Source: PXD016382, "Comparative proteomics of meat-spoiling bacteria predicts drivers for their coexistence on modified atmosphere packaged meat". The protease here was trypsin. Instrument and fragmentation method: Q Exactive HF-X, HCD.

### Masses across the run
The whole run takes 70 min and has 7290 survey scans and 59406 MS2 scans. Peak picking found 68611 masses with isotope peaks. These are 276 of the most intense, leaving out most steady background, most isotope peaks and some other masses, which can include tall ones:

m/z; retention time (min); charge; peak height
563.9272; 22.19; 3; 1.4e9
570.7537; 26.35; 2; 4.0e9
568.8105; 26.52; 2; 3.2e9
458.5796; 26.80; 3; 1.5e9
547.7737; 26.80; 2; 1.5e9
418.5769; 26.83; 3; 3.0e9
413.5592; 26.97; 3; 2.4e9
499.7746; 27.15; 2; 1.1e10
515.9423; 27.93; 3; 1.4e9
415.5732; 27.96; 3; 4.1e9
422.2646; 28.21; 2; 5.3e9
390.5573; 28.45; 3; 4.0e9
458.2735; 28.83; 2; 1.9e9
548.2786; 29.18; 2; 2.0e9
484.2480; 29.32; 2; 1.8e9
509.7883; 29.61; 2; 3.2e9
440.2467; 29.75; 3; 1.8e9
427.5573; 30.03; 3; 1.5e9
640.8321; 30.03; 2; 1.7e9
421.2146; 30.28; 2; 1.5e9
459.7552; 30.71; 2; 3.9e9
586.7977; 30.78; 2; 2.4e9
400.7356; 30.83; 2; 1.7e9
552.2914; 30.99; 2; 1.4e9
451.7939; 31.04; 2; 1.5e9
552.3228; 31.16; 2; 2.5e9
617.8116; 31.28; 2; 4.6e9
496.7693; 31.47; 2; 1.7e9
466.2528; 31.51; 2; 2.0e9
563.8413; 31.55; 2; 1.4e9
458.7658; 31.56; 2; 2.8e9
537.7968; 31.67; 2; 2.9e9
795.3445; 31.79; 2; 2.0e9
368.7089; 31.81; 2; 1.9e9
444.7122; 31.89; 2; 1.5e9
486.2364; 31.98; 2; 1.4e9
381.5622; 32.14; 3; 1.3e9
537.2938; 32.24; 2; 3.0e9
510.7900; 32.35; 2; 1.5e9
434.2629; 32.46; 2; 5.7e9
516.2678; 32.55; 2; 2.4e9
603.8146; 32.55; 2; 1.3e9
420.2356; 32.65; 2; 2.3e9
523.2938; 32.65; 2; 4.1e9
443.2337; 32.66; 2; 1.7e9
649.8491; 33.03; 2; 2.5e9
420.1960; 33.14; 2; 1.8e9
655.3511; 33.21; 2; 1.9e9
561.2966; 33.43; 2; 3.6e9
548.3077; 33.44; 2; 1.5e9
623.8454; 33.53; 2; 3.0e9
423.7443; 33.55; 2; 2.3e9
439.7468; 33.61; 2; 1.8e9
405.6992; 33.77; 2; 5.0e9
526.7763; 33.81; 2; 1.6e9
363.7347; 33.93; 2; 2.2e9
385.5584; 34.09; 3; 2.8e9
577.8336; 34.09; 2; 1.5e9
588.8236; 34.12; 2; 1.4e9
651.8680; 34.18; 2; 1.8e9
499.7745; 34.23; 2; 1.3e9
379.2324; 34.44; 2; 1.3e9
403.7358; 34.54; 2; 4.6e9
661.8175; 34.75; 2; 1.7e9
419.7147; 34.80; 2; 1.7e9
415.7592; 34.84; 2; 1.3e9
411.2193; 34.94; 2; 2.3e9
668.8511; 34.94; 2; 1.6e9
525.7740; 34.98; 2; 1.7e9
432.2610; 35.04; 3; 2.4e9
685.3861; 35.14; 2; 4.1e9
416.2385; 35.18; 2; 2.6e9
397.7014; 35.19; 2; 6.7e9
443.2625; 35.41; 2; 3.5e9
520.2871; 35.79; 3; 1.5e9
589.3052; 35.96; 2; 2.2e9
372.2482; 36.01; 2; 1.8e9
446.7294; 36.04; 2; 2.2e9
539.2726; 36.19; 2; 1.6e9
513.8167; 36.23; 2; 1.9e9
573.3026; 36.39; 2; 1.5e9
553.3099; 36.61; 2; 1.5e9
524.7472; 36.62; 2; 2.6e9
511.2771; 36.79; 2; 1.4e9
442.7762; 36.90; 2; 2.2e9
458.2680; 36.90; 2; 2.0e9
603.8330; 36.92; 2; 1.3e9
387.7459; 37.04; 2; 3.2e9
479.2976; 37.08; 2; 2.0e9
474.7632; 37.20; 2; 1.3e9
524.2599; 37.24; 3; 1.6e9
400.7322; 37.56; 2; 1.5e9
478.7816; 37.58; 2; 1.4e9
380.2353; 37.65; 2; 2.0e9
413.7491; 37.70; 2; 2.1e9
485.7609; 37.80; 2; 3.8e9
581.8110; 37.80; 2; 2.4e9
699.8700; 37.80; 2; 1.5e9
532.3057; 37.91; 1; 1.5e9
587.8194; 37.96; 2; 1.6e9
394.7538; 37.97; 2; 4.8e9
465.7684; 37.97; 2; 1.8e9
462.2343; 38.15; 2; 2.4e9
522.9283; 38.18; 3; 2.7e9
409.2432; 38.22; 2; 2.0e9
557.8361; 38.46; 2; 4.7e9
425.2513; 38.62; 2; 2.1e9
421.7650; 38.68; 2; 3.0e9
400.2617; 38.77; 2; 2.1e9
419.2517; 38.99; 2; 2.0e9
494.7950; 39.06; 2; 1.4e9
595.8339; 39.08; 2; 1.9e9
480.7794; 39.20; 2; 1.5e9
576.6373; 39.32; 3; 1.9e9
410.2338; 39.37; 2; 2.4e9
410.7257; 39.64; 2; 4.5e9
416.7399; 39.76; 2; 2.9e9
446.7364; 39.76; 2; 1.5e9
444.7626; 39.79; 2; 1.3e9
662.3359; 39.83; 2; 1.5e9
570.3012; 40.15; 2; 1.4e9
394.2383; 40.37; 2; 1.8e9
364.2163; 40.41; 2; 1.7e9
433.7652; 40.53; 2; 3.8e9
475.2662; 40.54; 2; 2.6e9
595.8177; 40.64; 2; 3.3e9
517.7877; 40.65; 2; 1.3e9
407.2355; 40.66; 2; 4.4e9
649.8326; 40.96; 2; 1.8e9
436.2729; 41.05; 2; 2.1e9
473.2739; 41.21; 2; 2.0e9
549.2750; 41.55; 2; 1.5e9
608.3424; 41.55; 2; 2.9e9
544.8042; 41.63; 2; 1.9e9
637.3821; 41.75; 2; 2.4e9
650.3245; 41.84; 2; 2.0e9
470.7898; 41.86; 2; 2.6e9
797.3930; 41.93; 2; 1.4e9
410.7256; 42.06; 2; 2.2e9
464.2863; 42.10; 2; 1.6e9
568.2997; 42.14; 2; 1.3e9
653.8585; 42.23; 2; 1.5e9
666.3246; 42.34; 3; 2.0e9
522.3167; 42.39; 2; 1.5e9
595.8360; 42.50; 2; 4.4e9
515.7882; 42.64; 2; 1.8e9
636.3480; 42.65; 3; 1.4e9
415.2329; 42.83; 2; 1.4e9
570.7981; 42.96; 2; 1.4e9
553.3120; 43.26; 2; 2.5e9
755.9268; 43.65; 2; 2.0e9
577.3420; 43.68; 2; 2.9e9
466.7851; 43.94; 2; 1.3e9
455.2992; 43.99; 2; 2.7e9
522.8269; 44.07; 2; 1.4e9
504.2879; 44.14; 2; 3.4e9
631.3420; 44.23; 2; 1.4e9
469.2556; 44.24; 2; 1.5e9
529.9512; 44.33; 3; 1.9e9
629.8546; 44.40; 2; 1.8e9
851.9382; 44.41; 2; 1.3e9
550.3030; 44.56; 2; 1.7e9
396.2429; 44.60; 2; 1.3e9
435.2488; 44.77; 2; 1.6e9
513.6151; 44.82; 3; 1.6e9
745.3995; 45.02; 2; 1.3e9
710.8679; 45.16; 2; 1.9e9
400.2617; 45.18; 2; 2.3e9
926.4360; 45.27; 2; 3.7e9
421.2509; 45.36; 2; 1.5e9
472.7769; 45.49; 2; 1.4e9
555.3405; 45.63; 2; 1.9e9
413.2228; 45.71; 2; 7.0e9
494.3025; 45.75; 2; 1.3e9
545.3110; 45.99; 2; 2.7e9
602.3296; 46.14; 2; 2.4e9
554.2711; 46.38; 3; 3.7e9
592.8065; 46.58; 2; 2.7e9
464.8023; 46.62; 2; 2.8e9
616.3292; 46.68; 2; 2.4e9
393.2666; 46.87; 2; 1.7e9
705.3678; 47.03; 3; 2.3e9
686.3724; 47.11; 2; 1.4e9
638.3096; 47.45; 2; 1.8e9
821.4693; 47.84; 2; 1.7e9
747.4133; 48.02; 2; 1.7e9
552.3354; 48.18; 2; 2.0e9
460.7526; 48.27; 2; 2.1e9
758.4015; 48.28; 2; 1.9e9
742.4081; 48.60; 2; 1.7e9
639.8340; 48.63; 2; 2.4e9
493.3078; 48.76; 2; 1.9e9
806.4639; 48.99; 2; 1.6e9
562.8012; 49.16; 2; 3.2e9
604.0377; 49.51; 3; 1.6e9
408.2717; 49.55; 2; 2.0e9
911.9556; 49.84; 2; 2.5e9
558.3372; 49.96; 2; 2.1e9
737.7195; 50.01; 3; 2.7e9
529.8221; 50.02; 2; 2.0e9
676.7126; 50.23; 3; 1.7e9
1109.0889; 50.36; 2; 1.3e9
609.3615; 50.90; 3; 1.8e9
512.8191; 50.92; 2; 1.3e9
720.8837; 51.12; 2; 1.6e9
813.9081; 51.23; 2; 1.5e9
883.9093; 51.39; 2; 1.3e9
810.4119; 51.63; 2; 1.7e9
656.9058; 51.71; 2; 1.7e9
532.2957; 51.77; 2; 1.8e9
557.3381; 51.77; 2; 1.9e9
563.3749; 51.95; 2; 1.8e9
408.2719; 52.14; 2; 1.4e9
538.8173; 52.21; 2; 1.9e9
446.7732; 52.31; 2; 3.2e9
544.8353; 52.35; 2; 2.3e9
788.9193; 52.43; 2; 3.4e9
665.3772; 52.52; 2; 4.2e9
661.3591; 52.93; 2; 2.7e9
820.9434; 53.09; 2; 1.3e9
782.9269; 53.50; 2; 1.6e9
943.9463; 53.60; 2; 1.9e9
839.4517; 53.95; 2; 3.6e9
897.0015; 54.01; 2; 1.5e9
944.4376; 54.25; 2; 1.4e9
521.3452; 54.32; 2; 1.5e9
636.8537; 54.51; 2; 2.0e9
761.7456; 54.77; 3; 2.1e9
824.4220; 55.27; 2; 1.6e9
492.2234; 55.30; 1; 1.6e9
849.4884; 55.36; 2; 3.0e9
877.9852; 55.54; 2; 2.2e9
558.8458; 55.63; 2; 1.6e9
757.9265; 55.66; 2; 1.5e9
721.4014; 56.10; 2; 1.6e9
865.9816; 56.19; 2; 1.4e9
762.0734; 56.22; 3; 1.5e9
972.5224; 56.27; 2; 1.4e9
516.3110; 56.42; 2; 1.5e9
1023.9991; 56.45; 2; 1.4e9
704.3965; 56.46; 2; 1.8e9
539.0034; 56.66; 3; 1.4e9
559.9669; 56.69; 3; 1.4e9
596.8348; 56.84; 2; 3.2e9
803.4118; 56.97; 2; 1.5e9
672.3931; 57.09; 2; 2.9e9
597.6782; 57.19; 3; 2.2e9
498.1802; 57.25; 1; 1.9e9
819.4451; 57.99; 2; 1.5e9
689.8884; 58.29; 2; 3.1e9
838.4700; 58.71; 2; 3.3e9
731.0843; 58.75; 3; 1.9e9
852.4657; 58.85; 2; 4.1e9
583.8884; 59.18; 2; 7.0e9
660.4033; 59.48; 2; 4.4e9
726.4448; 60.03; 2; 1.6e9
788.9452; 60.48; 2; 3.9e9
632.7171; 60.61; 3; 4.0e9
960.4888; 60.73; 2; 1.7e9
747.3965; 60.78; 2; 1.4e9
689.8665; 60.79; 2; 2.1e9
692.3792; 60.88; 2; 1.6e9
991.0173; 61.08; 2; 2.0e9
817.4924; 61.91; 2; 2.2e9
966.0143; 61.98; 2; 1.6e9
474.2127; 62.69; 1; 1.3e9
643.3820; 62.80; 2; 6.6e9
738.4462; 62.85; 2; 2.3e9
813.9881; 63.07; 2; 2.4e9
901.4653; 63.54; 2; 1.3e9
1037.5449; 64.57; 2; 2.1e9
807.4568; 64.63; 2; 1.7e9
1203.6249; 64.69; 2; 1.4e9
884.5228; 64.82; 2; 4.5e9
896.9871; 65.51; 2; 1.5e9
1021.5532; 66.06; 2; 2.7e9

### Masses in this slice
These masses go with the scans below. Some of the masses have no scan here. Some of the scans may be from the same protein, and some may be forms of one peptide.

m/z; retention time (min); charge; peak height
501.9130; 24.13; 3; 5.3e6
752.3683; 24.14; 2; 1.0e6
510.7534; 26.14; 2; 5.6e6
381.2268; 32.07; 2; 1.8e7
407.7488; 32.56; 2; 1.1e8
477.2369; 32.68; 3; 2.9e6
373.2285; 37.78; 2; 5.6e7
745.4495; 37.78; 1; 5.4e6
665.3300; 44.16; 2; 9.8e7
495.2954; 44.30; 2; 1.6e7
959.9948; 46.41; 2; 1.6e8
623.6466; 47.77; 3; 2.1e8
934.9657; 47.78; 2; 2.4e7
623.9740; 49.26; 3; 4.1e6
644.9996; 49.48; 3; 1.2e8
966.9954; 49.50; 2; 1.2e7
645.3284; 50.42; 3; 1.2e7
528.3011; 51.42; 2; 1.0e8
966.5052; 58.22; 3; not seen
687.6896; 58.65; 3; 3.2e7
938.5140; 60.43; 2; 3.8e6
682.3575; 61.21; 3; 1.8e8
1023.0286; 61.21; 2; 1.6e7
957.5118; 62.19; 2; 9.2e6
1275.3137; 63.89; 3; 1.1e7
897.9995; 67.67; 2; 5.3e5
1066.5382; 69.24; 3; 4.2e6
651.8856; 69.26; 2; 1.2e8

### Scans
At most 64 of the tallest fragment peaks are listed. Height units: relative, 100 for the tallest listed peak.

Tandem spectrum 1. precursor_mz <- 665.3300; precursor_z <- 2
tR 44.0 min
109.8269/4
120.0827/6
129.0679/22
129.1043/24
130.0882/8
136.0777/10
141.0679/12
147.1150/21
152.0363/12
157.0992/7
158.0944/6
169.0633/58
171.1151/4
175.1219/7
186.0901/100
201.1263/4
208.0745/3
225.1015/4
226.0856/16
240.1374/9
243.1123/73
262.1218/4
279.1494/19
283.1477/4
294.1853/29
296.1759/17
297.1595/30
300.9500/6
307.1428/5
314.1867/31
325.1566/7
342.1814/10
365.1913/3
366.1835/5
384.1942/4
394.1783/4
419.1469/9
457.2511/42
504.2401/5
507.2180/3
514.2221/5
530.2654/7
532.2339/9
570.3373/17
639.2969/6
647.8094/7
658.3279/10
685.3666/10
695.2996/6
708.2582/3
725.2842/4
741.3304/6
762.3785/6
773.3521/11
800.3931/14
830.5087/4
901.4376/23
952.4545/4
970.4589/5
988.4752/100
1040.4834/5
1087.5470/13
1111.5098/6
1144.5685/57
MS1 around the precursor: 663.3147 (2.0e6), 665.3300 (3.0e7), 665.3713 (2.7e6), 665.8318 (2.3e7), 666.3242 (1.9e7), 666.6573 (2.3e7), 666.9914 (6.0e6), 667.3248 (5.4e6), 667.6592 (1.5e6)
Peptide call: GQGVSTDDIYFK - 0.99
From: Glycine--tRNA ligase beta subunit (glyS, A0A1D2LCX4)
Ions assigned: 147.12 [y1], 294.19 [y2], 457.25 [y3], 570.34 [y4], 685.37 [y5], 800.39 [y6], 901.44 [y7], 988.48 [y8], 1087.55 [y9], 1144.57 [y10], 186.09 [b2], 243.11 [b3], 342.18 [b4], 530.27 [b6], 129.10 [y1-H2O], 130.09 [y1-NH3], 970.46 [y8-H2O], 169.06 [b2-NH3], 225.10 [b3-H2O], 226.09 [b3-NH3], 325.16 [b4-NH3], 158.09 [a2], 314.19 [a4], 157.10 [internal GV], 419.15 [internal STDD], 507.22 [internal DDIY], 120.08 [Imm-F], 136.08 [Imm-Y]

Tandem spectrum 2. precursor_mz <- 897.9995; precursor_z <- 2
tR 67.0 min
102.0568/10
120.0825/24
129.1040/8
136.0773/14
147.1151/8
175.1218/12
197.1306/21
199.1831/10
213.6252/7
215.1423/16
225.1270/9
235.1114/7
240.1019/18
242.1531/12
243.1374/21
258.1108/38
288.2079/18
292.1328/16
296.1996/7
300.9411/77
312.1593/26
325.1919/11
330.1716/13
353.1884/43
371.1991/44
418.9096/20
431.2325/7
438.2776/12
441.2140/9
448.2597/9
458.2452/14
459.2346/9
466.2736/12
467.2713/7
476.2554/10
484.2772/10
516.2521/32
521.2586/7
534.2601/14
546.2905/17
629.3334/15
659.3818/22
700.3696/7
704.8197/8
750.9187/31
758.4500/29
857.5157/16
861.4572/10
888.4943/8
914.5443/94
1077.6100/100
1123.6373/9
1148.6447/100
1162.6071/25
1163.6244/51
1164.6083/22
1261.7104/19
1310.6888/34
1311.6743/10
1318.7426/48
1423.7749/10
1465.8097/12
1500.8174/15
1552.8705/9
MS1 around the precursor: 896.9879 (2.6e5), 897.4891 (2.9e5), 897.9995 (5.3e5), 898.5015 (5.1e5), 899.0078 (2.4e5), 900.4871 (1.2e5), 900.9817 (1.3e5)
Peptide call: ELSFGLAYGVVIEELR - 0.99
From: Thiol peroxidase (tpx, A0A291KH58)
Ions assigned: 175.12 [y1], 288.21 [y2], 546.29 [y4], 659.38 [y5], 758.45 [y6], 857.52 [y7], 914.54 [y8], 1077.61 [y9], 1148.64 [y10], 1261.71 [y11], 1318.74 [y12], 1465.81 [y13], 1552.87 [y14], 243.14 [b2], 330.17 [b3], 534.26 [b5], 225.13 [b2-H2O], 312.16 [b3-H2O], 459.23 [b4-H2O], 516.25 [b5-H2O], 629.33 [b6-H2O], 700.37 [b7-H2O], 102.06 [a1], 215.14 [a2], 235.11 [internal SF], 242.15 [internal GLA], 292.13 [internal SFG], 120.08 [Imm-F], 136.08 [Imm-Y]

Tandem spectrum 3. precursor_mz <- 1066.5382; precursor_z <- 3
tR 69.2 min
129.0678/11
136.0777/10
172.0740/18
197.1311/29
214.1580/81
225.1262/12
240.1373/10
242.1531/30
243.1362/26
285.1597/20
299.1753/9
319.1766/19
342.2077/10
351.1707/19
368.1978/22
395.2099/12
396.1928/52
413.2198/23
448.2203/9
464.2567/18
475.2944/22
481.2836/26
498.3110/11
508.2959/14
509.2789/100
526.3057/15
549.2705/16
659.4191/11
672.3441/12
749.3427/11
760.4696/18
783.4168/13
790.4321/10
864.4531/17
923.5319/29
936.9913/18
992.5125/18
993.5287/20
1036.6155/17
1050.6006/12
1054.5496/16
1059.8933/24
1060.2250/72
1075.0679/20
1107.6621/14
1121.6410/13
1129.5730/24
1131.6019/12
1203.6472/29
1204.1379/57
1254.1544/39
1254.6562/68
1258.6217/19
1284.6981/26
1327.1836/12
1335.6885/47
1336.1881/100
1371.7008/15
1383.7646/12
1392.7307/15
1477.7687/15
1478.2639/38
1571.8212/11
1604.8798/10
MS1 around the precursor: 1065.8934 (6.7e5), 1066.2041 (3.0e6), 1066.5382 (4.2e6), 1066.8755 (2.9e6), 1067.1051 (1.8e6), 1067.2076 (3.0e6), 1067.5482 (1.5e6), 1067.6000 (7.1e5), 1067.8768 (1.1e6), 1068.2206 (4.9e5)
Peptide call: LEVPC[Carbamidomethyl]AIEEELFENESEAALYTAITQVK selected as M+1 - 0.45; LEVPC[Carbamidomethyl]AIEEELFEN[Deamidated]ESEAALYTAITQVK - 0.45
From: Glycine--tRNA ligase beta subunit (glyS, A0A1D2LCX4)
Ions assigned for the leading candidate: 475.29 [y4], 659.42 [y6], 760.47 [y7], 923.53 [y8], 1036.62 [y9], 1107.66 [y10], 243.14 [b2], 342.21 [b3], 783.42 [b7], 225.13 [b2-H2O], 136.08 [Imm-Y]

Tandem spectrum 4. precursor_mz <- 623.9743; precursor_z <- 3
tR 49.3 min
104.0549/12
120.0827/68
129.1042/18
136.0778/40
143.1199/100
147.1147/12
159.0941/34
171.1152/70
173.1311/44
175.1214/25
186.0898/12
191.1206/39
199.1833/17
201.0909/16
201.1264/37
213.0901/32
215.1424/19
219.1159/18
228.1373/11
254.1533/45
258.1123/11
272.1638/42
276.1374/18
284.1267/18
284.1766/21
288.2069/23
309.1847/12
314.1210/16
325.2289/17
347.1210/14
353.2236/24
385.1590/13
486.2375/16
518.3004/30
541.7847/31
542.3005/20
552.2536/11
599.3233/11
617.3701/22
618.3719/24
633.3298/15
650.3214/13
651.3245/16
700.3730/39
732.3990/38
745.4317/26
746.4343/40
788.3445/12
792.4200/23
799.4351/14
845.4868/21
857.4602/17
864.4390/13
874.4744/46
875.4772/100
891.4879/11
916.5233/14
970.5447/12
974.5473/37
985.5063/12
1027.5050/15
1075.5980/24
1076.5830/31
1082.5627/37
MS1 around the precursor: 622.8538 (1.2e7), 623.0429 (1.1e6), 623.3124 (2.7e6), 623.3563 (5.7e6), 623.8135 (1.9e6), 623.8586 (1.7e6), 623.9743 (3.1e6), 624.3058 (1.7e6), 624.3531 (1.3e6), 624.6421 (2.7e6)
Peptide call: WC[Carbamidomethyl]AAEGLPN[Deamidated]AVTLSDHK - 0.85
From: Thiol peroxidase (tpx, A0A291KH58)
Ions assigned: 147.11 [y1], 284.18 [y2], 486.24 [y4], 599.32 [y5], 700.37 [y6], 799.44 [y7], 985.51 [y9], 1082.56 [y10], 541.78 [y10^2], 347.12 [b2], 788.34 [b7], 129.10 [y1-H2O], 159.09 [Imm-W]

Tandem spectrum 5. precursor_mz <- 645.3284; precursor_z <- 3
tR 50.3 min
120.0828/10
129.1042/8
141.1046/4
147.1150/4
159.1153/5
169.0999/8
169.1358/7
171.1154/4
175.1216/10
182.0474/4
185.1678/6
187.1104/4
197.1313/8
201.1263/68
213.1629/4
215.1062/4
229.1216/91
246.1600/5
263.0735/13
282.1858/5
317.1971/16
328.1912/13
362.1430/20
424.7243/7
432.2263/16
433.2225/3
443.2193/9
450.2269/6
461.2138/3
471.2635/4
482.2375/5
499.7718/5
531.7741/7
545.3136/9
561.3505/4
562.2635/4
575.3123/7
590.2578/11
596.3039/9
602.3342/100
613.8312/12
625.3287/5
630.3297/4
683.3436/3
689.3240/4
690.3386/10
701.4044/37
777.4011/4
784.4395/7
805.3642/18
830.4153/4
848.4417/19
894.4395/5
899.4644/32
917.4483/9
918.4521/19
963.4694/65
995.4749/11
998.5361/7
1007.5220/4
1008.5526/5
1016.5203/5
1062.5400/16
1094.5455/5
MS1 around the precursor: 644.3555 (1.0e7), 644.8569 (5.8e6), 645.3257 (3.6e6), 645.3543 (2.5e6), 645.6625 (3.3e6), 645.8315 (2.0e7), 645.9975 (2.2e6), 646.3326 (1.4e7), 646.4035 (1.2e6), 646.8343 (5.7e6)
Peptide call: VGDKAPDFSVLDN[Deamidated]GLEEK - 0.90
From: Thiol peroxidase (tpx, A0A291KH58)
Ions assigned: 147.12 [y1], 575.31 [y5], 690.34 [y6], 805.36 [y7], 918.45 [y8], 471.26 [b5], 683.34 [b7], 830.42 [b8], 917.45 [b9], 1016.52 [b10], 894.44 [b17^2], 450.23 [b9-H2O^2], 129.10 [a2], 120.08 [Imm-F]

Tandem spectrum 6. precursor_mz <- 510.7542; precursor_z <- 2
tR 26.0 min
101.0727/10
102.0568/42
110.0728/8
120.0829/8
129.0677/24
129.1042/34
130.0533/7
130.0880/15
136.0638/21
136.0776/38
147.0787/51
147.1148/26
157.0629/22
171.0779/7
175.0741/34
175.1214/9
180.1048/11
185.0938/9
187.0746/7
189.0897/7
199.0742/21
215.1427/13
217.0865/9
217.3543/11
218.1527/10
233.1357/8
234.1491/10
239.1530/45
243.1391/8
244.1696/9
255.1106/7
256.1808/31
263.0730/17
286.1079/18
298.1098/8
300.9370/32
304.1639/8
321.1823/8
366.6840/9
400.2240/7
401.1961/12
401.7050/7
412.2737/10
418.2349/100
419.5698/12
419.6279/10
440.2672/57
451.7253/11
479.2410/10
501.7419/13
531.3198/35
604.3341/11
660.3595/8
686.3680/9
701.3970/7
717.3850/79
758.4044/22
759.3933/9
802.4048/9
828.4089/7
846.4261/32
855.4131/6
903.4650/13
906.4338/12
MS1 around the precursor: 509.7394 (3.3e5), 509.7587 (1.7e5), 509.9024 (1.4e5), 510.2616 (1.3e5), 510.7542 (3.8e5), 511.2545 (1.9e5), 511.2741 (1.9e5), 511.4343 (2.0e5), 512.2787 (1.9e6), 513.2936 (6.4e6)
Peptide call: SSEGELPSSK - 0.99
From: Glycine--tRNA ligase beta subunit (glyS, A0A1D2LCX4)
Ions assigned: 147.11 [y1], 234.15 [y2], 321.18 [y3], 418.23 [y4], 531.32 [y5], 660.36 [y6], 717.39 [y7], 846.43 [y8], 175.07 [b2], 129.10 [y1-H2O], 130.09 [y1-NH3], 400.22 [y4-H2O], 828.41 [y8-H2O], 157.06 [b2-H2O], 286.11 [b3-H2O], 147.08 [a2], 501.74 [precursor-H2O^2], 185.09 [internal PS], 187.07 [internal EG], 189.09 [internal SE-CO], 199.07 [internal SE-H2O], 215.14 [internal EL-CO], 217.09 [internal SE], 243.14 [internal EL], 102.06 [Imm-E]

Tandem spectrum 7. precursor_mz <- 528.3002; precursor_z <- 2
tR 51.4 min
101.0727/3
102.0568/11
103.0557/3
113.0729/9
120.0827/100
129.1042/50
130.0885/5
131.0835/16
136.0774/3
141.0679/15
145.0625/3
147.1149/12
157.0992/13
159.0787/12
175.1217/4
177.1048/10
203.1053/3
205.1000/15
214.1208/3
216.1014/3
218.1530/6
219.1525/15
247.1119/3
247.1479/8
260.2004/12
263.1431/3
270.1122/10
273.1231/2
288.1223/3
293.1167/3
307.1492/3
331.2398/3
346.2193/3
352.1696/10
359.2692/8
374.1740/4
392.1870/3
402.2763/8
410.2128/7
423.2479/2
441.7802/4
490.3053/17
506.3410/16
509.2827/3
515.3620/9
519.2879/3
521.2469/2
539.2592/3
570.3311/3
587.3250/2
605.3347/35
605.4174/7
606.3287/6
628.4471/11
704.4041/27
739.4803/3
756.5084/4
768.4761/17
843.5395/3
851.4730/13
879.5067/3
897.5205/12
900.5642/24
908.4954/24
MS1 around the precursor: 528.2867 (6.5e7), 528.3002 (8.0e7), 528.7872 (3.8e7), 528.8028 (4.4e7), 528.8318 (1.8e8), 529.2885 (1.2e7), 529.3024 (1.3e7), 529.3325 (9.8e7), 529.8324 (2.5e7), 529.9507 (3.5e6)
Peptide call: GTEYVFVLK - 0.99
From: Glycine--tRNA ligase beta subunit (glyS, A0A1D2LCX4)
Ions assigned: 147.11 [y1], 260.20 [y2], 359.27 [y3], 506.34 [y4], 768.48 [y6], 897.52 [y7], 159.08 [b2], 288.12 [b3], 129.10 [y1-H2O], 130.09 [y1-NH3], 879.51 [y7-H2O], 141.07 [b2-H2O], 270.11 [b3-H2O], 131.08 [a2], 346.22 [internal VFV], 374.17 [internal EYV-H2O], 392.19 [internal EYV], 410.21 [internal YVF], 509.28 [internal YVFV], 539.26 [internal EYVF], 102.06 [Imm-E], 120.08 [Imm-F], 136.08 [Imm-Y]
Probable second peptide in the scan: FGFVDTTLR [z=2] - 175.12 [y1], 205.10 [b2], 352.17 [b3], 490.31 [y4], 605.33 [y5], 704.40 [y6], 851.47 [y7], 908.50 [y8]

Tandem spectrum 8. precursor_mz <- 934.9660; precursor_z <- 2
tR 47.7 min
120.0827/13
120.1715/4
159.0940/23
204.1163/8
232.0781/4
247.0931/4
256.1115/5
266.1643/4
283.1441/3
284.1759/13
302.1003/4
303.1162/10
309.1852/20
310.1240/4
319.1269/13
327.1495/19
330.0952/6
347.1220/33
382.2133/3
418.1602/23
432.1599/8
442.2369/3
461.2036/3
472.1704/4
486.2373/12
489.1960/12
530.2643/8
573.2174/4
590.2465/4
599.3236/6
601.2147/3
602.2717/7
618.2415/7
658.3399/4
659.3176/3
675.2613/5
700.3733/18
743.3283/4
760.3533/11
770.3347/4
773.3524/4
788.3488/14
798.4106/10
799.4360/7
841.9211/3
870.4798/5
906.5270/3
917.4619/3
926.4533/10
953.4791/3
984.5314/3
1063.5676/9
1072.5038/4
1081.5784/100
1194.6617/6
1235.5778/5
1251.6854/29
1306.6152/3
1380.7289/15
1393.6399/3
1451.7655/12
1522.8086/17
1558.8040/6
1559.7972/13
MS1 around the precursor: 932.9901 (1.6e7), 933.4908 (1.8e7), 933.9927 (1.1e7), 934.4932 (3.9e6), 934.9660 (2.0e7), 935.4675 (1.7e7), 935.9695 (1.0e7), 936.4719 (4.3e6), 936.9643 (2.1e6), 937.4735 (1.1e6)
Against scan 4, this peptide measures about 0.98 Da lighter. The peaks in common include scan 4's b2, b7, y2, y4, y5, y6 and y7. Shifted by that mass: that scan's y9 to 984.53, y10 to 1081.58.
Peptide call: WC[Carbamidomethyl]AAEGLPNAVTLSDHK - 0.99
From: Thiol peroxidase (tpx, A0A291KH58)
Ions assigned: 284.18 [y2], 486.24 [y4], 599.32 [y5], 700.37 [y6], 799.44 [y7], 870.48 [y8], 984.53 [y9], 1081.58 [y10], 1194.66 [y11], 1251.69 [y12], 1380.73 [y13], 1451.77 [y14], 1522.81 [y15], 841.92 [y16^2], 347.12 [b2], 418.16 [b3], 489.20 [b4], 618.24 [b5], 675.26 [b6], 788.35 [b7], 266.16 [y2-H2O], 1063.57 [y10-H2O], 770.33 [b7-H2O], 319.13 [a2], 461.20 [a4], 590.25 [a5], 760.35 [a7], 926.45 [precursor-NH3^2], 232.08 [internal C[Carbamidomethyl]A], 283.14 [internal PNA], 303.12 [internal C[Carbamidomethyl]AA], 382.21 [internal GLPN], 432.16 [internal C[Carbamidomethyl]AAE], 159.09 [Imm-W]
Probable second peptide in the scan: GFAEASAYDAIDGAPEER [z=2] - 530.26 [y4], 773.35 [y7], 1072.50 [y10], 1235.58 [y11], 1306.62 [y12], 1393.64 [y13]

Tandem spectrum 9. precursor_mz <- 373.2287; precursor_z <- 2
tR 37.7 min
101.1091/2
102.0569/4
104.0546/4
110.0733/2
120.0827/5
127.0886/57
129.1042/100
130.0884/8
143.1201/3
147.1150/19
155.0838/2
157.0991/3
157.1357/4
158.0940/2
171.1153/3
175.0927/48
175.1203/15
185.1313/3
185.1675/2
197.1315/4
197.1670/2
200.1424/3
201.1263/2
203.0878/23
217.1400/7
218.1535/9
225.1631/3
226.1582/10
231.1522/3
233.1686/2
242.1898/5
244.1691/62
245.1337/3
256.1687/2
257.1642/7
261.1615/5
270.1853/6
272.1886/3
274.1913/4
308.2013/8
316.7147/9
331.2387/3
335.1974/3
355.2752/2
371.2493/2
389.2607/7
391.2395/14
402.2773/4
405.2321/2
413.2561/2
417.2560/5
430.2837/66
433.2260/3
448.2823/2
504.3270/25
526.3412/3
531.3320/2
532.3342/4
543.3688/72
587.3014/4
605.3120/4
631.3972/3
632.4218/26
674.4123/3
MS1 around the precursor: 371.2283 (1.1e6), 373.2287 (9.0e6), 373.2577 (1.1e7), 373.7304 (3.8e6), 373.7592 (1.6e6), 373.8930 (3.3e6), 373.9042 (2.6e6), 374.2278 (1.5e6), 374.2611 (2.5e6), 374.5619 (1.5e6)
Peptide call: AMIGVVR - 0.95
From: Glycine--tRNA ligase beta subunit (glyS, A0A1D2LCX4)
Ions assigned: 175.12 [y1], 274.19 [y2], 430.28 [y4], 543.37 [y5], 272.19 [y5^2], 674.41 [y6], 203.09 [b2], 158.09 [y1-NH3], 257.16 [y2-NH3], 413.26 [y4-NH3], 526.34 [y5-NH3], 175.09 [a2], 256.17 [internal GVV], 270.19 [internal IGV], 104.05 [Imm-M]

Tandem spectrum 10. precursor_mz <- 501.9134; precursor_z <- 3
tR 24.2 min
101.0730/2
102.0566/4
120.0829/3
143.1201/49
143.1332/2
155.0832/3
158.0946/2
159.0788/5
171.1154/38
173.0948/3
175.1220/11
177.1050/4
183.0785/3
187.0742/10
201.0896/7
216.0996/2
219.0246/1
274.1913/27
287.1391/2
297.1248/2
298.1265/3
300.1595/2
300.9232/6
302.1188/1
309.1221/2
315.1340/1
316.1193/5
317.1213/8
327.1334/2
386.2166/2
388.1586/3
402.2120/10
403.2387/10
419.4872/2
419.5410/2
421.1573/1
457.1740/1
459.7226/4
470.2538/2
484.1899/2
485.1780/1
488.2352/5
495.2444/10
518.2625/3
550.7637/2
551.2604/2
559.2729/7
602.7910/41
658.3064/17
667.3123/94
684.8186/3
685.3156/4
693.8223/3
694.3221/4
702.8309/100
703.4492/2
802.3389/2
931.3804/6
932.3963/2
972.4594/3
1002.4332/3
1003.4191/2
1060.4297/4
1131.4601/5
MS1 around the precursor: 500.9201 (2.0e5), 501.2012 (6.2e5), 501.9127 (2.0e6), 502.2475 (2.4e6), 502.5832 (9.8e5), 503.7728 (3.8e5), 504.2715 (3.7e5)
Peptide call: VAESQADREDEVR - 0.99
From: Glycine--tRNA ligase beta subunit (glyS, A0A1D2LCX4)
Ions assigned: 175.12 [y1], 274.19 [y2], 403.24 [y3], 518.26 [y4], 402.21 [y6^2], 459.72 [y7^2], 495.24 [y8^2], 559.27 [y9^2], 602.79 [y10^2], 667.31 [y11^2], 702.83 [y12^2], 171.12 [b2], 300.16 [b3], 158.09 [y1-NH3], 972.46 [y8-NH3], 550.76 [y9-NH3^2], 658.31 [y11-H2O^2], 693.82 [y12-H2O^2], 694.32 [y12-NH3^2], 143.12 [a2], 159.08 [internal AD-CO], 173.09 [internal AE-CO], 183.08 [internal AE-H2O], 187.07 [internal AD], 201.09 [internal AE], 216.10 [internal SQ], 287.14 [internal SQA], 315.13 [internal QAD], 101.07 [Imm-Q], 102.06 [Imm-E], 551.26 [y9-NH3^2 isotope]

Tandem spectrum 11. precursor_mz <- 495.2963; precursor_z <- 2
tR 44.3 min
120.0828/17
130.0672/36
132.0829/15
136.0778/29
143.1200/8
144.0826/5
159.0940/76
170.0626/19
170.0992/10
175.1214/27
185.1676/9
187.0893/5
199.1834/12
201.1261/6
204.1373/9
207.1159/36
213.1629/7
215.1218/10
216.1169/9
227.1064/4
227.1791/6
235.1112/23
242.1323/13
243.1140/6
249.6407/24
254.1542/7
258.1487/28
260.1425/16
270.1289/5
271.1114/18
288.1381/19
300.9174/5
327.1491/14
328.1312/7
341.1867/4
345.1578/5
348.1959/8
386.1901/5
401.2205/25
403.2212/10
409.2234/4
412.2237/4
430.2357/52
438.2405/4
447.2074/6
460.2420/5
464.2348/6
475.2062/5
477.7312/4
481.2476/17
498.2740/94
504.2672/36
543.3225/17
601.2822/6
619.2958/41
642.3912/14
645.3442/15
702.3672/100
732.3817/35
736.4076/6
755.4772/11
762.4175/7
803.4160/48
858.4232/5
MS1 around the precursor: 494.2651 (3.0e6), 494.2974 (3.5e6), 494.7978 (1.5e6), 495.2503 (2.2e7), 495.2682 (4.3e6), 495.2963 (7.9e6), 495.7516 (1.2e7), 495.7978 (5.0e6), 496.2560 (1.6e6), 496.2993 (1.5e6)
Peptide call: AYIVIPEGK - 0.99
From: Threonine synthase (thrC, A0A1D2LFQ4)
Ions assigned: 204.14 [y2], 430.24 [y4], 543.32 [y5], 642.39 [y6], 755.48 [y7], 235.11 [b2], 348.20 [b3], 412.22 [y4-H2O], 207.12 [a2], 136.08 [Imm-Y]
Probable second peptide in the scan: WTGFPPER [z=2] - 175.12 [y1], 288.14 [b2], 345.16 [b3], 401.22 [y3], 498.27 [y4], 645.34 [y5], 702.37 [y6], 803.42 [y7]

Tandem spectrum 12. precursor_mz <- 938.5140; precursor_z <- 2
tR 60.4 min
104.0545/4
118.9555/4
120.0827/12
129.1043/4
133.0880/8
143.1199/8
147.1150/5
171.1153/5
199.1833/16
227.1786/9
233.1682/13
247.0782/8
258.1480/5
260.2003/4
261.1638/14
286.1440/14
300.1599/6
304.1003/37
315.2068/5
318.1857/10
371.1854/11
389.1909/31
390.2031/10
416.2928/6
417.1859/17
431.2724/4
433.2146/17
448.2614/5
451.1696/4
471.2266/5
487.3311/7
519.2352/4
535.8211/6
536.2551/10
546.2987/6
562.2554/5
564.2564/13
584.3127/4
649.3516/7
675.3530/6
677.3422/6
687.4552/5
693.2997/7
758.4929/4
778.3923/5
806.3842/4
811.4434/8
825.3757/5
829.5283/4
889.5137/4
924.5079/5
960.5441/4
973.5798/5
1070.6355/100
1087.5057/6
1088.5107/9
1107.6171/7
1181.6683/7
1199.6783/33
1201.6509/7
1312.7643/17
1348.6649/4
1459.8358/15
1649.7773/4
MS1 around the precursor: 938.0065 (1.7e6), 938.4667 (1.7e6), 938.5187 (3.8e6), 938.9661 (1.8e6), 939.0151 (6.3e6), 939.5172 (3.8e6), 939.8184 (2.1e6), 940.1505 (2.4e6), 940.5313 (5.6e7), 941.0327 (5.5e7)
Peptide call: MDGIFIEPGSAASLAGVIK - 0.99
From: Threonine synthase (thrC, A0A1D2LFQ4)
Ions assigned: 147.12 [y1], 260.20 [y2], 416.29 [y4], 487.33 [y5], 687.46 [y7], 758.49 [y8], 829.53 [y9], 973.58 [y11], 1070.64 [y12], 535.82 [y12^2], 1199.68 [y13], 1312.76 [y14], 1459.84 [y15], 247.08 [b2], 304.10 [b3], 417.19 [b4], 564.26 [b5], 677.34 [b6], 806.38 [b7], 129.10 [y1-H2O], 1181.67 [y13-H2O], 389.19 [a4], 649.35 [a6], 778.39 [a7], 143.12 [internal GI-CO], 171.12 [internal GI], 233.17 [internal IF-CO], 261.16 [internal IF], 286.14 [internal DGI], 318.19 [internal GIF], 431.27 [internal GIFI], 433.21 [internal DGIF], 471.23 [internal PGSAAS], 104.05 [Imm-M], 120.08 [Imm-F]

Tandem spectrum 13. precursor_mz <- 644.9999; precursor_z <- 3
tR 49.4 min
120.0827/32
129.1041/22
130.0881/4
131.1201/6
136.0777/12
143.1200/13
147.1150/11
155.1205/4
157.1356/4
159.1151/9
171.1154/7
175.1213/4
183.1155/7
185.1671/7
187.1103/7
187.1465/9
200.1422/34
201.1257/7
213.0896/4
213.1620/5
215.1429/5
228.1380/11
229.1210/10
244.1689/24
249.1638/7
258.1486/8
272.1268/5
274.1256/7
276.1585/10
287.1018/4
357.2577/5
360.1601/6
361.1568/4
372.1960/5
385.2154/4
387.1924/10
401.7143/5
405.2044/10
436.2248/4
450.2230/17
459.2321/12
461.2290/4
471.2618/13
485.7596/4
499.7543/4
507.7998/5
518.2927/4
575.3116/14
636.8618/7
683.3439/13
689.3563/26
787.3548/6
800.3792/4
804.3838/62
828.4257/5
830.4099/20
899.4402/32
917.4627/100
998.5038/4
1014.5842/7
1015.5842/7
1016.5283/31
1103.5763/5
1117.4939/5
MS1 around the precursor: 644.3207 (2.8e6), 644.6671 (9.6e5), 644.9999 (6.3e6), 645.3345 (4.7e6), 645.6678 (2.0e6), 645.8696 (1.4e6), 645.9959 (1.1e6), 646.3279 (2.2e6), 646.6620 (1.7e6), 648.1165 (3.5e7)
Compared with scan 5, this peptide measures about 0.99 Da lighter. The peaks in common include scan 5's b5, b7, b8, y1 and y5. Shifted by that mass: that scan's y6 to 689.36, y7 to 804.38, y8 to 917.46.
Peptide call: VGDKAPDFSVLDNGLEEK - 0.99
From: Thiol peroxidase (tpx, A0A291KH58)
Ions assigned: 147.12 [y1], 276.16 [y2], 405.20 [y3], 518.29 [y4], 575.31 [y5], 689.36 [y6], 804.38 [y7], 917.46 [y8], 459.23 [y8^2], 1016.53 [y9], 1103.58 [y10], 272.13 [b3], 471.26 [b5], 683.34 [b7], 830.41 [b8], 130.09 [y1-NH3], 258.15 [y2-H2O], 387.19 [y3-H2O], 787.35 [y7-NH3], 899.44 [b9-H2O], 450.22 [b9-H2O^2], 998.50 [b10-H2O], 499.75 [b10-H2O^2], 129.10 [a2], 143.12 [internal GL-CO], 159.12 [internal SV-CO], 171.12 [internal GL], 185.17 [internal VL-CO], 187.11 [internal SV], 200.14 [internal KA], 201.13 [internal LD-CO], 213.09 [internal PD], 213.16 [internal VL], 229.12 [internal LD], 287.10 [internal DNG], 360.16 [internal PDF], 120.08 [Imm-F]

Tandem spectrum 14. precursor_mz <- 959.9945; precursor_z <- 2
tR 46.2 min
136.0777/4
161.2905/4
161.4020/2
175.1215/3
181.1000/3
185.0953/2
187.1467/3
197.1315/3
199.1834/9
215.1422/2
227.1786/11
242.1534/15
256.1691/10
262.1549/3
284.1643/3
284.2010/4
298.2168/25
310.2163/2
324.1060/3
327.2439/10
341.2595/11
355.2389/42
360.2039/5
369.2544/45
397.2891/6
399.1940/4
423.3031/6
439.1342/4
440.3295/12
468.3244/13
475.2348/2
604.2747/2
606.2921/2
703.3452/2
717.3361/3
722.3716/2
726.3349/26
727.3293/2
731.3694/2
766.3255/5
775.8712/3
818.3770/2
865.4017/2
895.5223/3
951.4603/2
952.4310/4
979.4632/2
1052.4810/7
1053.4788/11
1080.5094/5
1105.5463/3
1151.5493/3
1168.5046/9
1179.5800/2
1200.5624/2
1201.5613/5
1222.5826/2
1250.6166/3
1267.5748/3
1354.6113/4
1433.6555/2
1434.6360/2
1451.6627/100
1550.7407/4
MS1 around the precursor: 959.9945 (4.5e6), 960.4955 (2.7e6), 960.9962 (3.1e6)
Peptide call: LIAAVPSVDTSVC[Carbamidomethyl]SQESR - 0.99
From: Thiol peroxidase (tpx, A0A291KH58)
Ions assigned: 175.12 [y1], 262.15 [y2], 606.29 [y5], 766.33 [y6], 865.40 [y7], 952.43 [y8], 1053.48 [y9], 1168.50 [y10], 1267.57 [y11], 1354.61 [y12], 1451.66 [y13], 726.33 [y13^2], 1550.74 [y14], 775.87 [y14^2], 227.18 [b2], 298.22 [b3], 369.25 [b4], 468.32 [b5], 1433.66 [y13-H2O], 1434.64 [y13-NH3], 717.34 [y13-H2O^2], 199.18 [a2], 341.26 [a4], 440.33 [a5], 185.10 [internal PS], 197.13 [internal VP], 242.15 [internal AAV], 256.17 [internal IAA], 284.16 [internal VPS], 355.24 [internal IAAV], 399.19 [internal PSVD]

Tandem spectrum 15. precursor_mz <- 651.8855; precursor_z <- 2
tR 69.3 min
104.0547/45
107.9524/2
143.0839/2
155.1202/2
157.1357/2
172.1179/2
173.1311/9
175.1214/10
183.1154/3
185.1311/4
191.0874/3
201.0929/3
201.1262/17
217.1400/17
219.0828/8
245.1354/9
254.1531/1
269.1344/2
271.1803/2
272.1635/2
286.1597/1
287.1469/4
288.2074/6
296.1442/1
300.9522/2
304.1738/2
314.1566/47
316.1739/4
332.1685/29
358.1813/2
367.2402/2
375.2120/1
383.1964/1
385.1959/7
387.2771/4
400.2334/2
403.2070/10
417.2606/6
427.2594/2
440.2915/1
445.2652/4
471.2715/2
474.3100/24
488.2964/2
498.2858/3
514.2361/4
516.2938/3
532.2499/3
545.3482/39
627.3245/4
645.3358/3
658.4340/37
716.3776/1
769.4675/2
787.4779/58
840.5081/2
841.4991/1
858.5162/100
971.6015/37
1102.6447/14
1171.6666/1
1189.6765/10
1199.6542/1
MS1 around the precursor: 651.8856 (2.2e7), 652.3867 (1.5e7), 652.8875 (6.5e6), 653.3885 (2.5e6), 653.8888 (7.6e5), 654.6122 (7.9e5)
Peptide call: LSMLAELASVLR - 0.99
From: Glycine--tRNA ligase beta subunit (glyS, A0A1D2LCX4)
Ions assigned: 175.12 [y1], 288.21 [y2], 387.28 [y3], 474.31 [y4], 545.35 [y5], 658.43 [y6], 787.48 [y7], 858.52 [y8], 971.60 [y9], 1102.64 [y10], 1189.68 [y11], 201.13 [b2], 332.17 [b3], 516.29 [b5], 645.34 [b6], 271.18 [y2-NH3], 769.47 [y7-H2O], 840.51 [y8-H2O], 1171.67 [y11-H2O], 183.12 [b2-H2O], 314.16 [b3-H2O], 498.29 [b5-H2O], 627.32 [b6-H2O], 173.13 [a2], 304.17 [a3], 488.30 [a5], 157.14 [internal LA-CO], 185.13 [internal LA], 191.09 [internal SM-CO], 217.14 [internal ML-CO], 219.08 [internal SM], 245.14 [internal ML], 254.15 [internal LAS-H2O], 272.16 [internal LAS], 316.17 [internal MLA], 403.21 [internal SMLA], 427.26 [internal LAEL], 104.05 [Imm-M]

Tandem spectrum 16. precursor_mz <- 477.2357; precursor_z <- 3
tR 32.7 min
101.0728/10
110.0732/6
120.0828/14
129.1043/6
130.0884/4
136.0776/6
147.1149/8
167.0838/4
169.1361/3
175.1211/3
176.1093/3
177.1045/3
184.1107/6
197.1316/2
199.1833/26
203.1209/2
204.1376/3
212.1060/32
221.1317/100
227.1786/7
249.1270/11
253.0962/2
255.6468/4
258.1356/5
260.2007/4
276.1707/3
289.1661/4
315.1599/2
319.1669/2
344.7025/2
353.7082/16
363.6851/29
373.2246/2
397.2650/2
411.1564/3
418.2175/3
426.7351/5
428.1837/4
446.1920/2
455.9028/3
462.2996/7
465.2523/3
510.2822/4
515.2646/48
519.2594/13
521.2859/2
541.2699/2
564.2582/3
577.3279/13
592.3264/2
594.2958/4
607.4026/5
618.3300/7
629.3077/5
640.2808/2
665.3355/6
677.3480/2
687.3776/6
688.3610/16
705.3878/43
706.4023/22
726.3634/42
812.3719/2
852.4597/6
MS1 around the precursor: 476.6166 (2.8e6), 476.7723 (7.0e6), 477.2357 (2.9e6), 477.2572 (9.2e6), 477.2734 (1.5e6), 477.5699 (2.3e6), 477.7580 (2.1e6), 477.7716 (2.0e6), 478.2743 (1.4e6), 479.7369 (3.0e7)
Peptide call: HDIVEAM[Oxidation]VGGETR - 0.90
From: Glycine--tRNA ligase beta subunit (glyS, A0A1D2LCX4)
Ions assigned: 175.12 [y1], 276.17 [y2], 519.26 [y5], 618.33 [y6], 253.10 [b2], 465.25 [b4], 594.30 [b5], 665.34 [b6], 812.37 [b7], 455.90 [precursor-CH4SO^3], 110.07 [Imm-H]

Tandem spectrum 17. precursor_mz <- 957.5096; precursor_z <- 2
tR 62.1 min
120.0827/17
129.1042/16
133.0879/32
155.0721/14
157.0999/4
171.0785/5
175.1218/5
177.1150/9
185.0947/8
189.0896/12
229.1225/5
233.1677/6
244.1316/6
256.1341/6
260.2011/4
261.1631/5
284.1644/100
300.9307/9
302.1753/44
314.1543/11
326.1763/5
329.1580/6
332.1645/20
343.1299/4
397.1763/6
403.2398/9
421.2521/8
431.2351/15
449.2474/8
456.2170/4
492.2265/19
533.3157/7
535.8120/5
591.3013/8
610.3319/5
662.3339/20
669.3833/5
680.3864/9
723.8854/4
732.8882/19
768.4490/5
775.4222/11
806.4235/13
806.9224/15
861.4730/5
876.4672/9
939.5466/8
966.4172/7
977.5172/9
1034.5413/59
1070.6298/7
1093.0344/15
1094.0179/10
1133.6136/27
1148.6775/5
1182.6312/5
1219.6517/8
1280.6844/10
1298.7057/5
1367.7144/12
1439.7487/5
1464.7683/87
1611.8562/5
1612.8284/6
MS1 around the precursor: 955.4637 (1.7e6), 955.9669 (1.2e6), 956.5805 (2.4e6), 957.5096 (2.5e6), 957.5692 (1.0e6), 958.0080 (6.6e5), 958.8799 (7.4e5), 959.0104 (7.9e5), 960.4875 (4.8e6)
Peptide call: unidentified

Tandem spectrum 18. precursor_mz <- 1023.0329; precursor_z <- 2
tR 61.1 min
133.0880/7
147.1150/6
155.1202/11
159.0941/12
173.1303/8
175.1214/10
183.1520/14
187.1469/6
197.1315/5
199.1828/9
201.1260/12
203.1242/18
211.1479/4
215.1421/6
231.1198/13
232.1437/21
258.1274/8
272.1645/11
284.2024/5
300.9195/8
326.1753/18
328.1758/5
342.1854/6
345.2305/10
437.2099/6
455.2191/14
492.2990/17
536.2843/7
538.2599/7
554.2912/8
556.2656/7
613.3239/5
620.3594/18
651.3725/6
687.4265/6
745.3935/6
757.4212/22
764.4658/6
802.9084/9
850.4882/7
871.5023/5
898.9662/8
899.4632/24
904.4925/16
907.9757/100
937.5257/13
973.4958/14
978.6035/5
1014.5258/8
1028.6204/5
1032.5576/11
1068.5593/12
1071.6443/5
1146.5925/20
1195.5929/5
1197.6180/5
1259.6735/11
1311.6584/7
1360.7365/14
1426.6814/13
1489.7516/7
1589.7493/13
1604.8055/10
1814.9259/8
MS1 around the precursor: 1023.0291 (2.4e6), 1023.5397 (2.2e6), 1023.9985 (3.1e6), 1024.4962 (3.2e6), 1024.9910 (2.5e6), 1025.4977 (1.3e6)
Peptide call: VMPIDETLNQFHQFLGR - 0.99
From: Glycine--tRNA ligase beta subunit (glyS, A0A1D2LCX4)
Ions assigned: 175.12 [y1], 232.14 [y2], 345.23 [y3], 492.30 [y4], 620.36 [y5], 757.42 [y6], 904.49 [y7], 1032.56 [y8], 1146.59 [y9], 1259.67 [y10], 1360.74 [y11], 745.39 [y12^2], 1604.81 [y13], 802.91 [y13^2], 1814.93 [y15], 907.98 [y15^2], 973.50 [y16^2], 231.12 [b2], 328.18 [b3], 899.46 [b8], 898.97 [y15-H2O^2], 203.12 [a2], 1014.53 [precursor-NH3^2], 183.15 [internal PI-CO], 187.15 [internal TL-CO], 197.13 [internal TL-H2O], 211.15 [internal PI], 215.14 [internal TL], 326.18 [internal PID], 455.22 [internal PIDE], 556.27 [internal PIDET]
Probable second peptide in the scan: TVAWYDNEMSYTAQLVR [z=2] - 201.13 [b2], 272.16 [b3], 687.43 [y6], 850.49 [y7], 937.53 [y8], 1068.56 [y9], 1197.62 [y10], 1311.66 [y11], 1426.68 [y12], 1589.75 [y13]

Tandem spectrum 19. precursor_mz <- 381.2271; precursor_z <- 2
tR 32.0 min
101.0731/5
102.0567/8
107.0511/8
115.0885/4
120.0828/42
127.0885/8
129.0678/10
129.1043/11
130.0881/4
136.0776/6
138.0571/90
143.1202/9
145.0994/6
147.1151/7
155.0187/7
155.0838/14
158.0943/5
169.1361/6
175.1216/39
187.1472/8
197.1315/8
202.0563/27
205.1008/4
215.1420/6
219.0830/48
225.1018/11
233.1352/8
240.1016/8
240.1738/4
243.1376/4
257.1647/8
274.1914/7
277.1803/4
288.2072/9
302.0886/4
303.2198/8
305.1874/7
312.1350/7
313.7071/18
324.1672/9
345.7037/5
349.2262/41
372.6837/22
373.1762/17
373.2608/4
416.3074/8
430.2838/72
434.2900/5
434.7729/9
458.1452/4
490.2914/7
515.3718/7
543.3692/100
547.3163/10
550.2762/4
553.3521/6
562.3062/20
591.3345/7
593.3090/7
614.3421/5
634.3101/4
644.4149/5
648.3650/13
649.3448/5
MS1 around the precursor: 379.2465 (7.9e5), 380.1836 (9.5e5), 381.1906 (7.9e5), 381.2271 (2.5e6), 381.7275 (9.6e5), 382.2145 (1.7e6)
Against scan 9, the neutral mass is about 16.00 Da heavier. Shared peaks include that scan's y1, y2, y4 and y5. Moved by the same mass: that scan's b2 to 219.08.
Peptide call: AM[Oxidation]IGVVR - 0.99
From: Glycine--tRNA ligase beta subunit (glyS, A0A1D2LCX4)
Ions assigned: 175.12 [y1], 274.19 [y2], 373.26 [y3], 430.28 [y4], 543.37 [y5], 345.70 [y6^2], 219.08 [b2], 158.09 [y1-NH3], 257.16 [y2-NH3], 313.71 [y6-CH4SO^2], 155.08 [b2-CH4SO], 349.23 [precursor-CH4SO^2]

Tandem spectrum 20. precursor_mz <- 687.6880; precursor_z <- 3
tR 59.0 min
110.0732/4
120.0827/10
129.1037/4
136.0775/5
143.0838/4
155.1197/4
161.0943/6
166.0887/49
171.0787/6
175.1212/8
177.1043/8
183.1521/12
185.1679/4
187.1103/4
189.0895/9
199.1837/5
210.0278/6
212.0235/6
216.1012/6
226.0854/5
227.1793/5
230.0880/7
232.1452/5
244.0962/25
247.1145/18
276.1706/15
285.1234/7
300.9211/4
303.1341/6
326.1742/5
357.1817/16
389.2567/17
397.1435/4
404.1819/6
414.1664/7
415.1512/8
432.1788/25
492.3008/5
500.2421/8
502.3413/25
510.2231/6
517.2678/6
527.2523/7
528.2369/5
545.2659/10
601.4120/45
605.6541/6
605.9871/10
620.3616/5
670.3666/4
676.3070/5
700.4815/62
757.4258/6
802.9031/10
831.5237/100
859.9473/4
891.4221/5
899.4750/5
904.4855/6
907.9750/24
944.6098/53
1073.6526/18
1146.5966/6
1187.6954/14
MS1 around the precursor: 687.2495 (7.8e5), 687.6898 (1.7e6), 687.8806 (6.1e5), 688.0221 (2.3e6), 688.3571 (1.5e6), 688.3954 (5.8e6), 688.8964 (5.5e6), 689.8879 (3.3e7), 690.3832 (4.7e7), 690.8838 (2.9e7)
Compared with scan 18, this peptide measures about 15.99 Da heavier. The peaks in common include that scan's y2, y4, y5, y6, y7, y9, y13^2 and y15^2. Moved by the same mass: that scan's b2 to 247.11.
Peptide call: VM[Oxidation]PIDETLNQFHQFLGR - 0.90
From: Glycine--tRNA ligase beta subunit (glyS, A0A1D2LCX4)
Ions assigned: 175.12 [y1], 232.15 [y2], 492.30 [y4], 620.36 [y5], 757.43 [y6], 904.49 [y7], 1146.60 [y9], 802.90 [y13^2], 907.98 [y15^2], 605.65 [y15^3], 247.11 [b2], 110.07 [Imm-H], 120.08 [Imm-F], 605.99 [y15^3 isotope]
Probable second peptide in the scan: STNELMVVLITR [z=2] - 189.09 [b2], 276.17 [y2], 303.13 [b3], 389.26 [y3], 432.18 [b4], 502.34 [y4], 545.27 [b5], 601.41 [y5], 676.31 [b6], 700.48 [y6], 831.52 [y7], 944.61 [y8], 1073.65 [y9], 1187.70 [y10]

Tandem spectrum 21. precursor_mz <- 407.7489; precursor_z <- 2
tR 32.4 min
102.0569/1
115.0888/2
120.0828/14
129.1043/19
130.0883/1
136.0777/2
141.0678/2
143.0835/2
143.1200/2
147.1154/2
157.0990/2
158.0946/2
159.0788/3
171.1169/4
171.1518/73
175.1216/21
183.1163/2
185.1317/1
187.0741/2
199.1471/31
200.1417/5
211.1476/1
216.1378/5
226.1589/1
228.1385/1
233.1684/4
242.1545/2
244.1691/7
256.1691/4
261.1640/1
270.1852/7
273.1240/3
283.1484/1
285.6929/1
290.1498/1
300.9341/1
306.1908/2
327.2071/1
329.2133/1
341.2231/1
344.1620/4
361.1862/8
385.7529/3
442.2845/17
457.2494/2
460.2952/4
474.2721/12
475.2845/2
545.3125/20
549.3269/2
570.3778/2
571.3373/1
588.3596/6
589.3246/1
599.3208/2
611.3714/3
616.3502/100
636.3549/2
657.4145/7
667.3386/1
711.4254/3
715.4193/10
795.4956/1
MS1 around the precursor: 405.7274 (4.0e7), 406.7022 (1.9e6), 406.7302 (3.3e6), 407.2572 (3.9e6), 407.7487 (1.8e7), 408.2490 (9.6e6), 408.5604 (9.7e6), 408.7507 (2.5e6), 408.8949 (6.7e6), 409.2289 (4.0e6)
Peptide call: VVAALADR - 0.99
From: Glycine--tRNA ligase beta subunit (glyS, A0A1D2LCX4)
Ions assigned: 175.12 [y1], 290.15 [y2], 361.19 [y3], 474.27 [y4], 545.31 [y5], 616.35 [y6], 715.42 [y7], 199.15 [b2], 270.19 [b3], 341.22 [b4], 158.09 [y1-NH3], 273.12 [y2-NH3], 344.16 [y3-NH3], 457.25 [y4-NH3], 599.32 [y6-NH3], 171.15 [a2], 115.09 [internal AA-CO], 143.08 [internal AA], 143.12 [internal VA-CO], 159.08 [internal AD-CO], 171.12 [internal VA], 185.13 [internal AL], 187.07 [internal AD], 242.15 [internal VAA], 256.17 [internal AAL], 327.21 [internal AALA]

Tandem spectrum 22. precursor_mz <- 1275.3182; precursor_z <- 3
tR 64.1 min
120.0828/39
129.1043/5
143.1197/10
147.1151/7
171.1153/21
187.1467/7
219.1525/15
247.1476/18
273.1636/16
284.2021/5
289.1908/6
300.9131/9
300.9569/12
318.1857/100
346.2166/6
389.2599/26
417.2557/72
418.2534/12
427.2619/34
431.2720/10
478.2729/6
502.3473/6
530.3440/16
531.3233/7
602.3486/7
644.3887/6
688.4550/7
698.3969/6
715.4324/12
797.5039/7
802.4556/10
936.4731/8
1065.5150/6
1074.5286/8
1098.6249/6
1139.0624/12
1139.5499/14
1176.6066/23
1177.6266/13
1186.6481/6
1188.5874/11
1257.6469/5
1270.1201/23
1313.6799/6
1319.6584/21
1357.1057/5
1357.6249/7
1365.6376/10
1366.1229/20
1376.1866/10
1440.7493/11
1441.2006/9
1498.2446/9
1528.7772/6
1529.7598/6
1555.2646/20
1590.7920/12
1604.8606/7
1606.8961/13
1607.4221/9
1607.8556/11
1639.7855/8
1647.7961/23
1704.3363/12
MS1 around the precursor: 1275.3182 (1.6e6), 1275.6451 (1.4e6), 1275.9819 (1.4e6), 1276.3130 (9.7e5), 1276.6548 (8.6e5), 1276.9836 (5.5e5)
Peptide call: AVFVINANDEIVYVEYLDEVTNHPNYEAAIEAAK - 0.90
From: Thiol peroxidase (tpx, A0A291KH58)
Ions assigned: 147.12 [y1], 289.19 [y3], 531.32 [y5], 1176.61 [y11], 1313.68 [y12], 1528.78 [y14], 1074.53 [y19^2], 1139.06 [y20^2], 1188.59 [y21^2], 1270.12 [y22^2], 1319.66 [y23^2], 1376.19 [y24^2], 1498.24 [y26^2], 1555.26 [y27^2], 1590.79 [y28^2], 1647.80 [y29^2], 1704.34 [y30^2], 171.12 [b2], 318.19 [b3], 417.26 [b4], 530.34 [b5], 644.39 [b6], 715.43 [b7], 129.10 [y1-H2O], 1065.52 [y19-H2O^2], 698.40 [b7-NH3], 143.12 [a2], 389.26 [a4], 502.35 [a5], 219.15 [internal VF-CO], 247.15 [internal VF], 346.22 [internal VFV], 120.08 [Imm-F]

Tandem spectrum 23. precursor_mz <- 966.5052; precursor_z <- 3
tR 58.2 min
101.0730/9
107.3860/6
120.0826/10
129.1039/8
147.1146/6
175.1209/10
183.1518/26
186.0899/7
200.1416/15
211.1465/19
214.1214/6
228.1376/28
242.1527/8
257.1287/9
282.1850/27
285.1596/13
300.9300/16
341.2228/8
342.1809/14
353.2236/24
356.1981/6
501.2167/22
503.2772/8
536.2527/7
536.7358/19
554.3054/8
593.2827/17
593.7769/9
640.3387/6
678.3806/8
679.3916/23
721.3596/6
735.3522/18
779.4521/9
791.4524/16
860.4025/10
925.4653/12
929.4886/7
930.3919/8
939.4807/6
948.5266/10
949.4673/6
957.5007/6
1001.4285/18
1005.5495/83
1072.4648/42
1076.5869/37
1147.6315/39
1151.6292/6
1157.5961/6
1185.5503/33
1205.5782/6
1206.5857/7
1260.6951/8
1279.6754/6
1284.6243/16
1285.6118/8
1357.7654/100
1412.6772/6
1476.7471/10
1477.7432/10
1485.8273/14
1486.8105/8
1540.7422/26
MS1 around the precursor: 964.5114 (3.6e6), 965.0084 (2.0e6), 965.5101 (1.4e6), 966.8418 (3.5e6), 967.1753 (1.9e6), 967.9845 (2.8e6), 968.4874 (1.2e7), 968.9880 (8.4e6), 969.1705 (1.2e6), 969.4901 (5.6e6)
Peptide call: MHGFEAEGAAAIVQGAPIAAPETFATAIR - 0.99
From: Threonine synthase (thrC, A0A1D2LFQ4)
Ions assigned: 175.12 [y1], 779.45 [y7], 1005.55 [y9], 503.28 [y9^2], 1076.59 [y10], 1147.63 [y11], 1357.77 [y13], 679.39 [y13^2], 1485.83 [y15], 930.39 [b9], 1001.43 [b10], 501.22 [b10^2], 1072.46 [b11], 536.74 [b11^2], 1185.55 [b12], 593.28 [b12^2], 1284.62 [b13], 1412.68 [b14], 735.35 [b15^2], 1540.74 [b16], 183.15 [internal PI-CO], 186.09 [internal QG], 200.14 [internal VQ-CO], 211.15 [internal PI], 214.12 [internal AAA], 228.14 [internal VQ], 257.13 [internal QGA], 282.19 [internal API], 285.16 [internal VQG], 341.22 [internal IVQ], 353.22 [internal APIA], 356.20 [internal VQGA], 101.07 [Imm-Q], 120.08 [Imm-F]

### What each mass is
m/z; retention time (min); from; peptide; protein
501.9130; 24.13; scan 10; VAESQADREDEVR; glyS
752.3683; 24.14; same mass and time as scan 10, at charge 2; VAESQADREDEVR; glyS
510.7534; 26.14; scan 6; SSEGELPSSK; glyS
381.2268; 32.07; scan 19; AM[Oxidation]IGVVR; glyS
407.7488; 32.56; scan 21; VVAALADR; glyS
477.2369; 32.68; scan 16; HDIVEAM[Oxidation]VGGETR; glyS
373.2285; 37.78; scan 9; AMIGVVR; glyS
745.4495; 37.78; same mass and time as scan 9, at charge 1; AMIGVVR; glyS
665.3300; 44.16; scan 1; GQGVSTDDIYFK; glyS
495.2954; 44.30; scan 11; AYIVIPEGK; thrC
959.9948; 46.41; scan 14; LIAAVPSVDTSVC[Carbamidomethyl]SQESR; tpx
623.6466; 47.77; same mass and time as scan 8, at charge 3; WC[Carbamidomethyl]AAEGLPNAVTLSDHK; tpx
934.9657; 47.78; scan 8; WC[Carbamidomethyl]AAEGLPNAVTLSDHK; tpx
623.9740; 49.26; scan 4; WC[Carbamidomethyl]AAEGLPN[Deamidated]AVTLSDHK; tpx
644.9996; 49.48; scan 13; VGDKAPDFSVLDNGLEEK; tpx
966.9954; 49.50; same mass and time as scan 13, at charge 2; VGDKAPDFSVLDNGLEEK; tpx
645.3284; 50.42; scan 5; VGDKAPDFSVLDN[Deamidated]GLEEK; tpx
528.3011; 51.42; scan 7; GTEYVFVLK; glyS
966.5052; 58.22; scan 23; MHGFEAEGAAAIVQGAPIAAPETFATAIR; thrC
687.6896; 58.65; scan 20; VM[Oxidation]PIDETLNQFHQFLGR; glyS
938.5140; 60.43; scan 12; MDGIFIEPGSAASLAGVIK; thrC
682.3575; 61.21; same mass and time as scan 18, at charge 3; VMPIDETLNQFHQFLGR; glyS
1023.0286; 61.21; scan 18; VMPIDETLNQFHQFLGR; glyS
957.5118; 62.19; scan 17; not assigned; -
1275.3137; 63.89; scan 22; AVFVINANDEIVYVEYLDEVTNHPNYEAAIEAAK; tpx
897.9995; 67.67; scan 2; ELSFGLAYGVVIEELR; tpx
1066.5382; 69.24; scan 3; LEVPC[Carbamidomethyl]AIEEELFENESEAALYTAITQVK selected as M+1 (uncertain); glyS
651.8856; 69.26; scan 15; LSMLAELASVLR; glyS

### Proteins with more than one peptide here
- Scans 1, 3, 6, 7, 9, 10, 15, 16, 18, 19, 20 and 21: 10 peptides of Glycine--tRNA ligase beta subunit (glyS, A0A1D2LCX4). These scans cover residues 60-72, 96-107, 111-119, 367-374, 437-446, 482-488, 517-533, 546-558, 596-623 and 666-677 of its 688 residues.
- Scans 2, 4, 5, 8, 13, 14 and 22: 5 peptides of Thiol peroxidase (tpx, A0A291KH58). These scans cover residues 21-38, 49-66, 94-126 and 131-164 of its 166 residues.
- Scans 11, 12 and 23: 3 peptides of Threonine synthase (thrC, A0A1D2LFQ4). These scans cover residues 101-109, 211-239 and 278-296 of its 351 residues.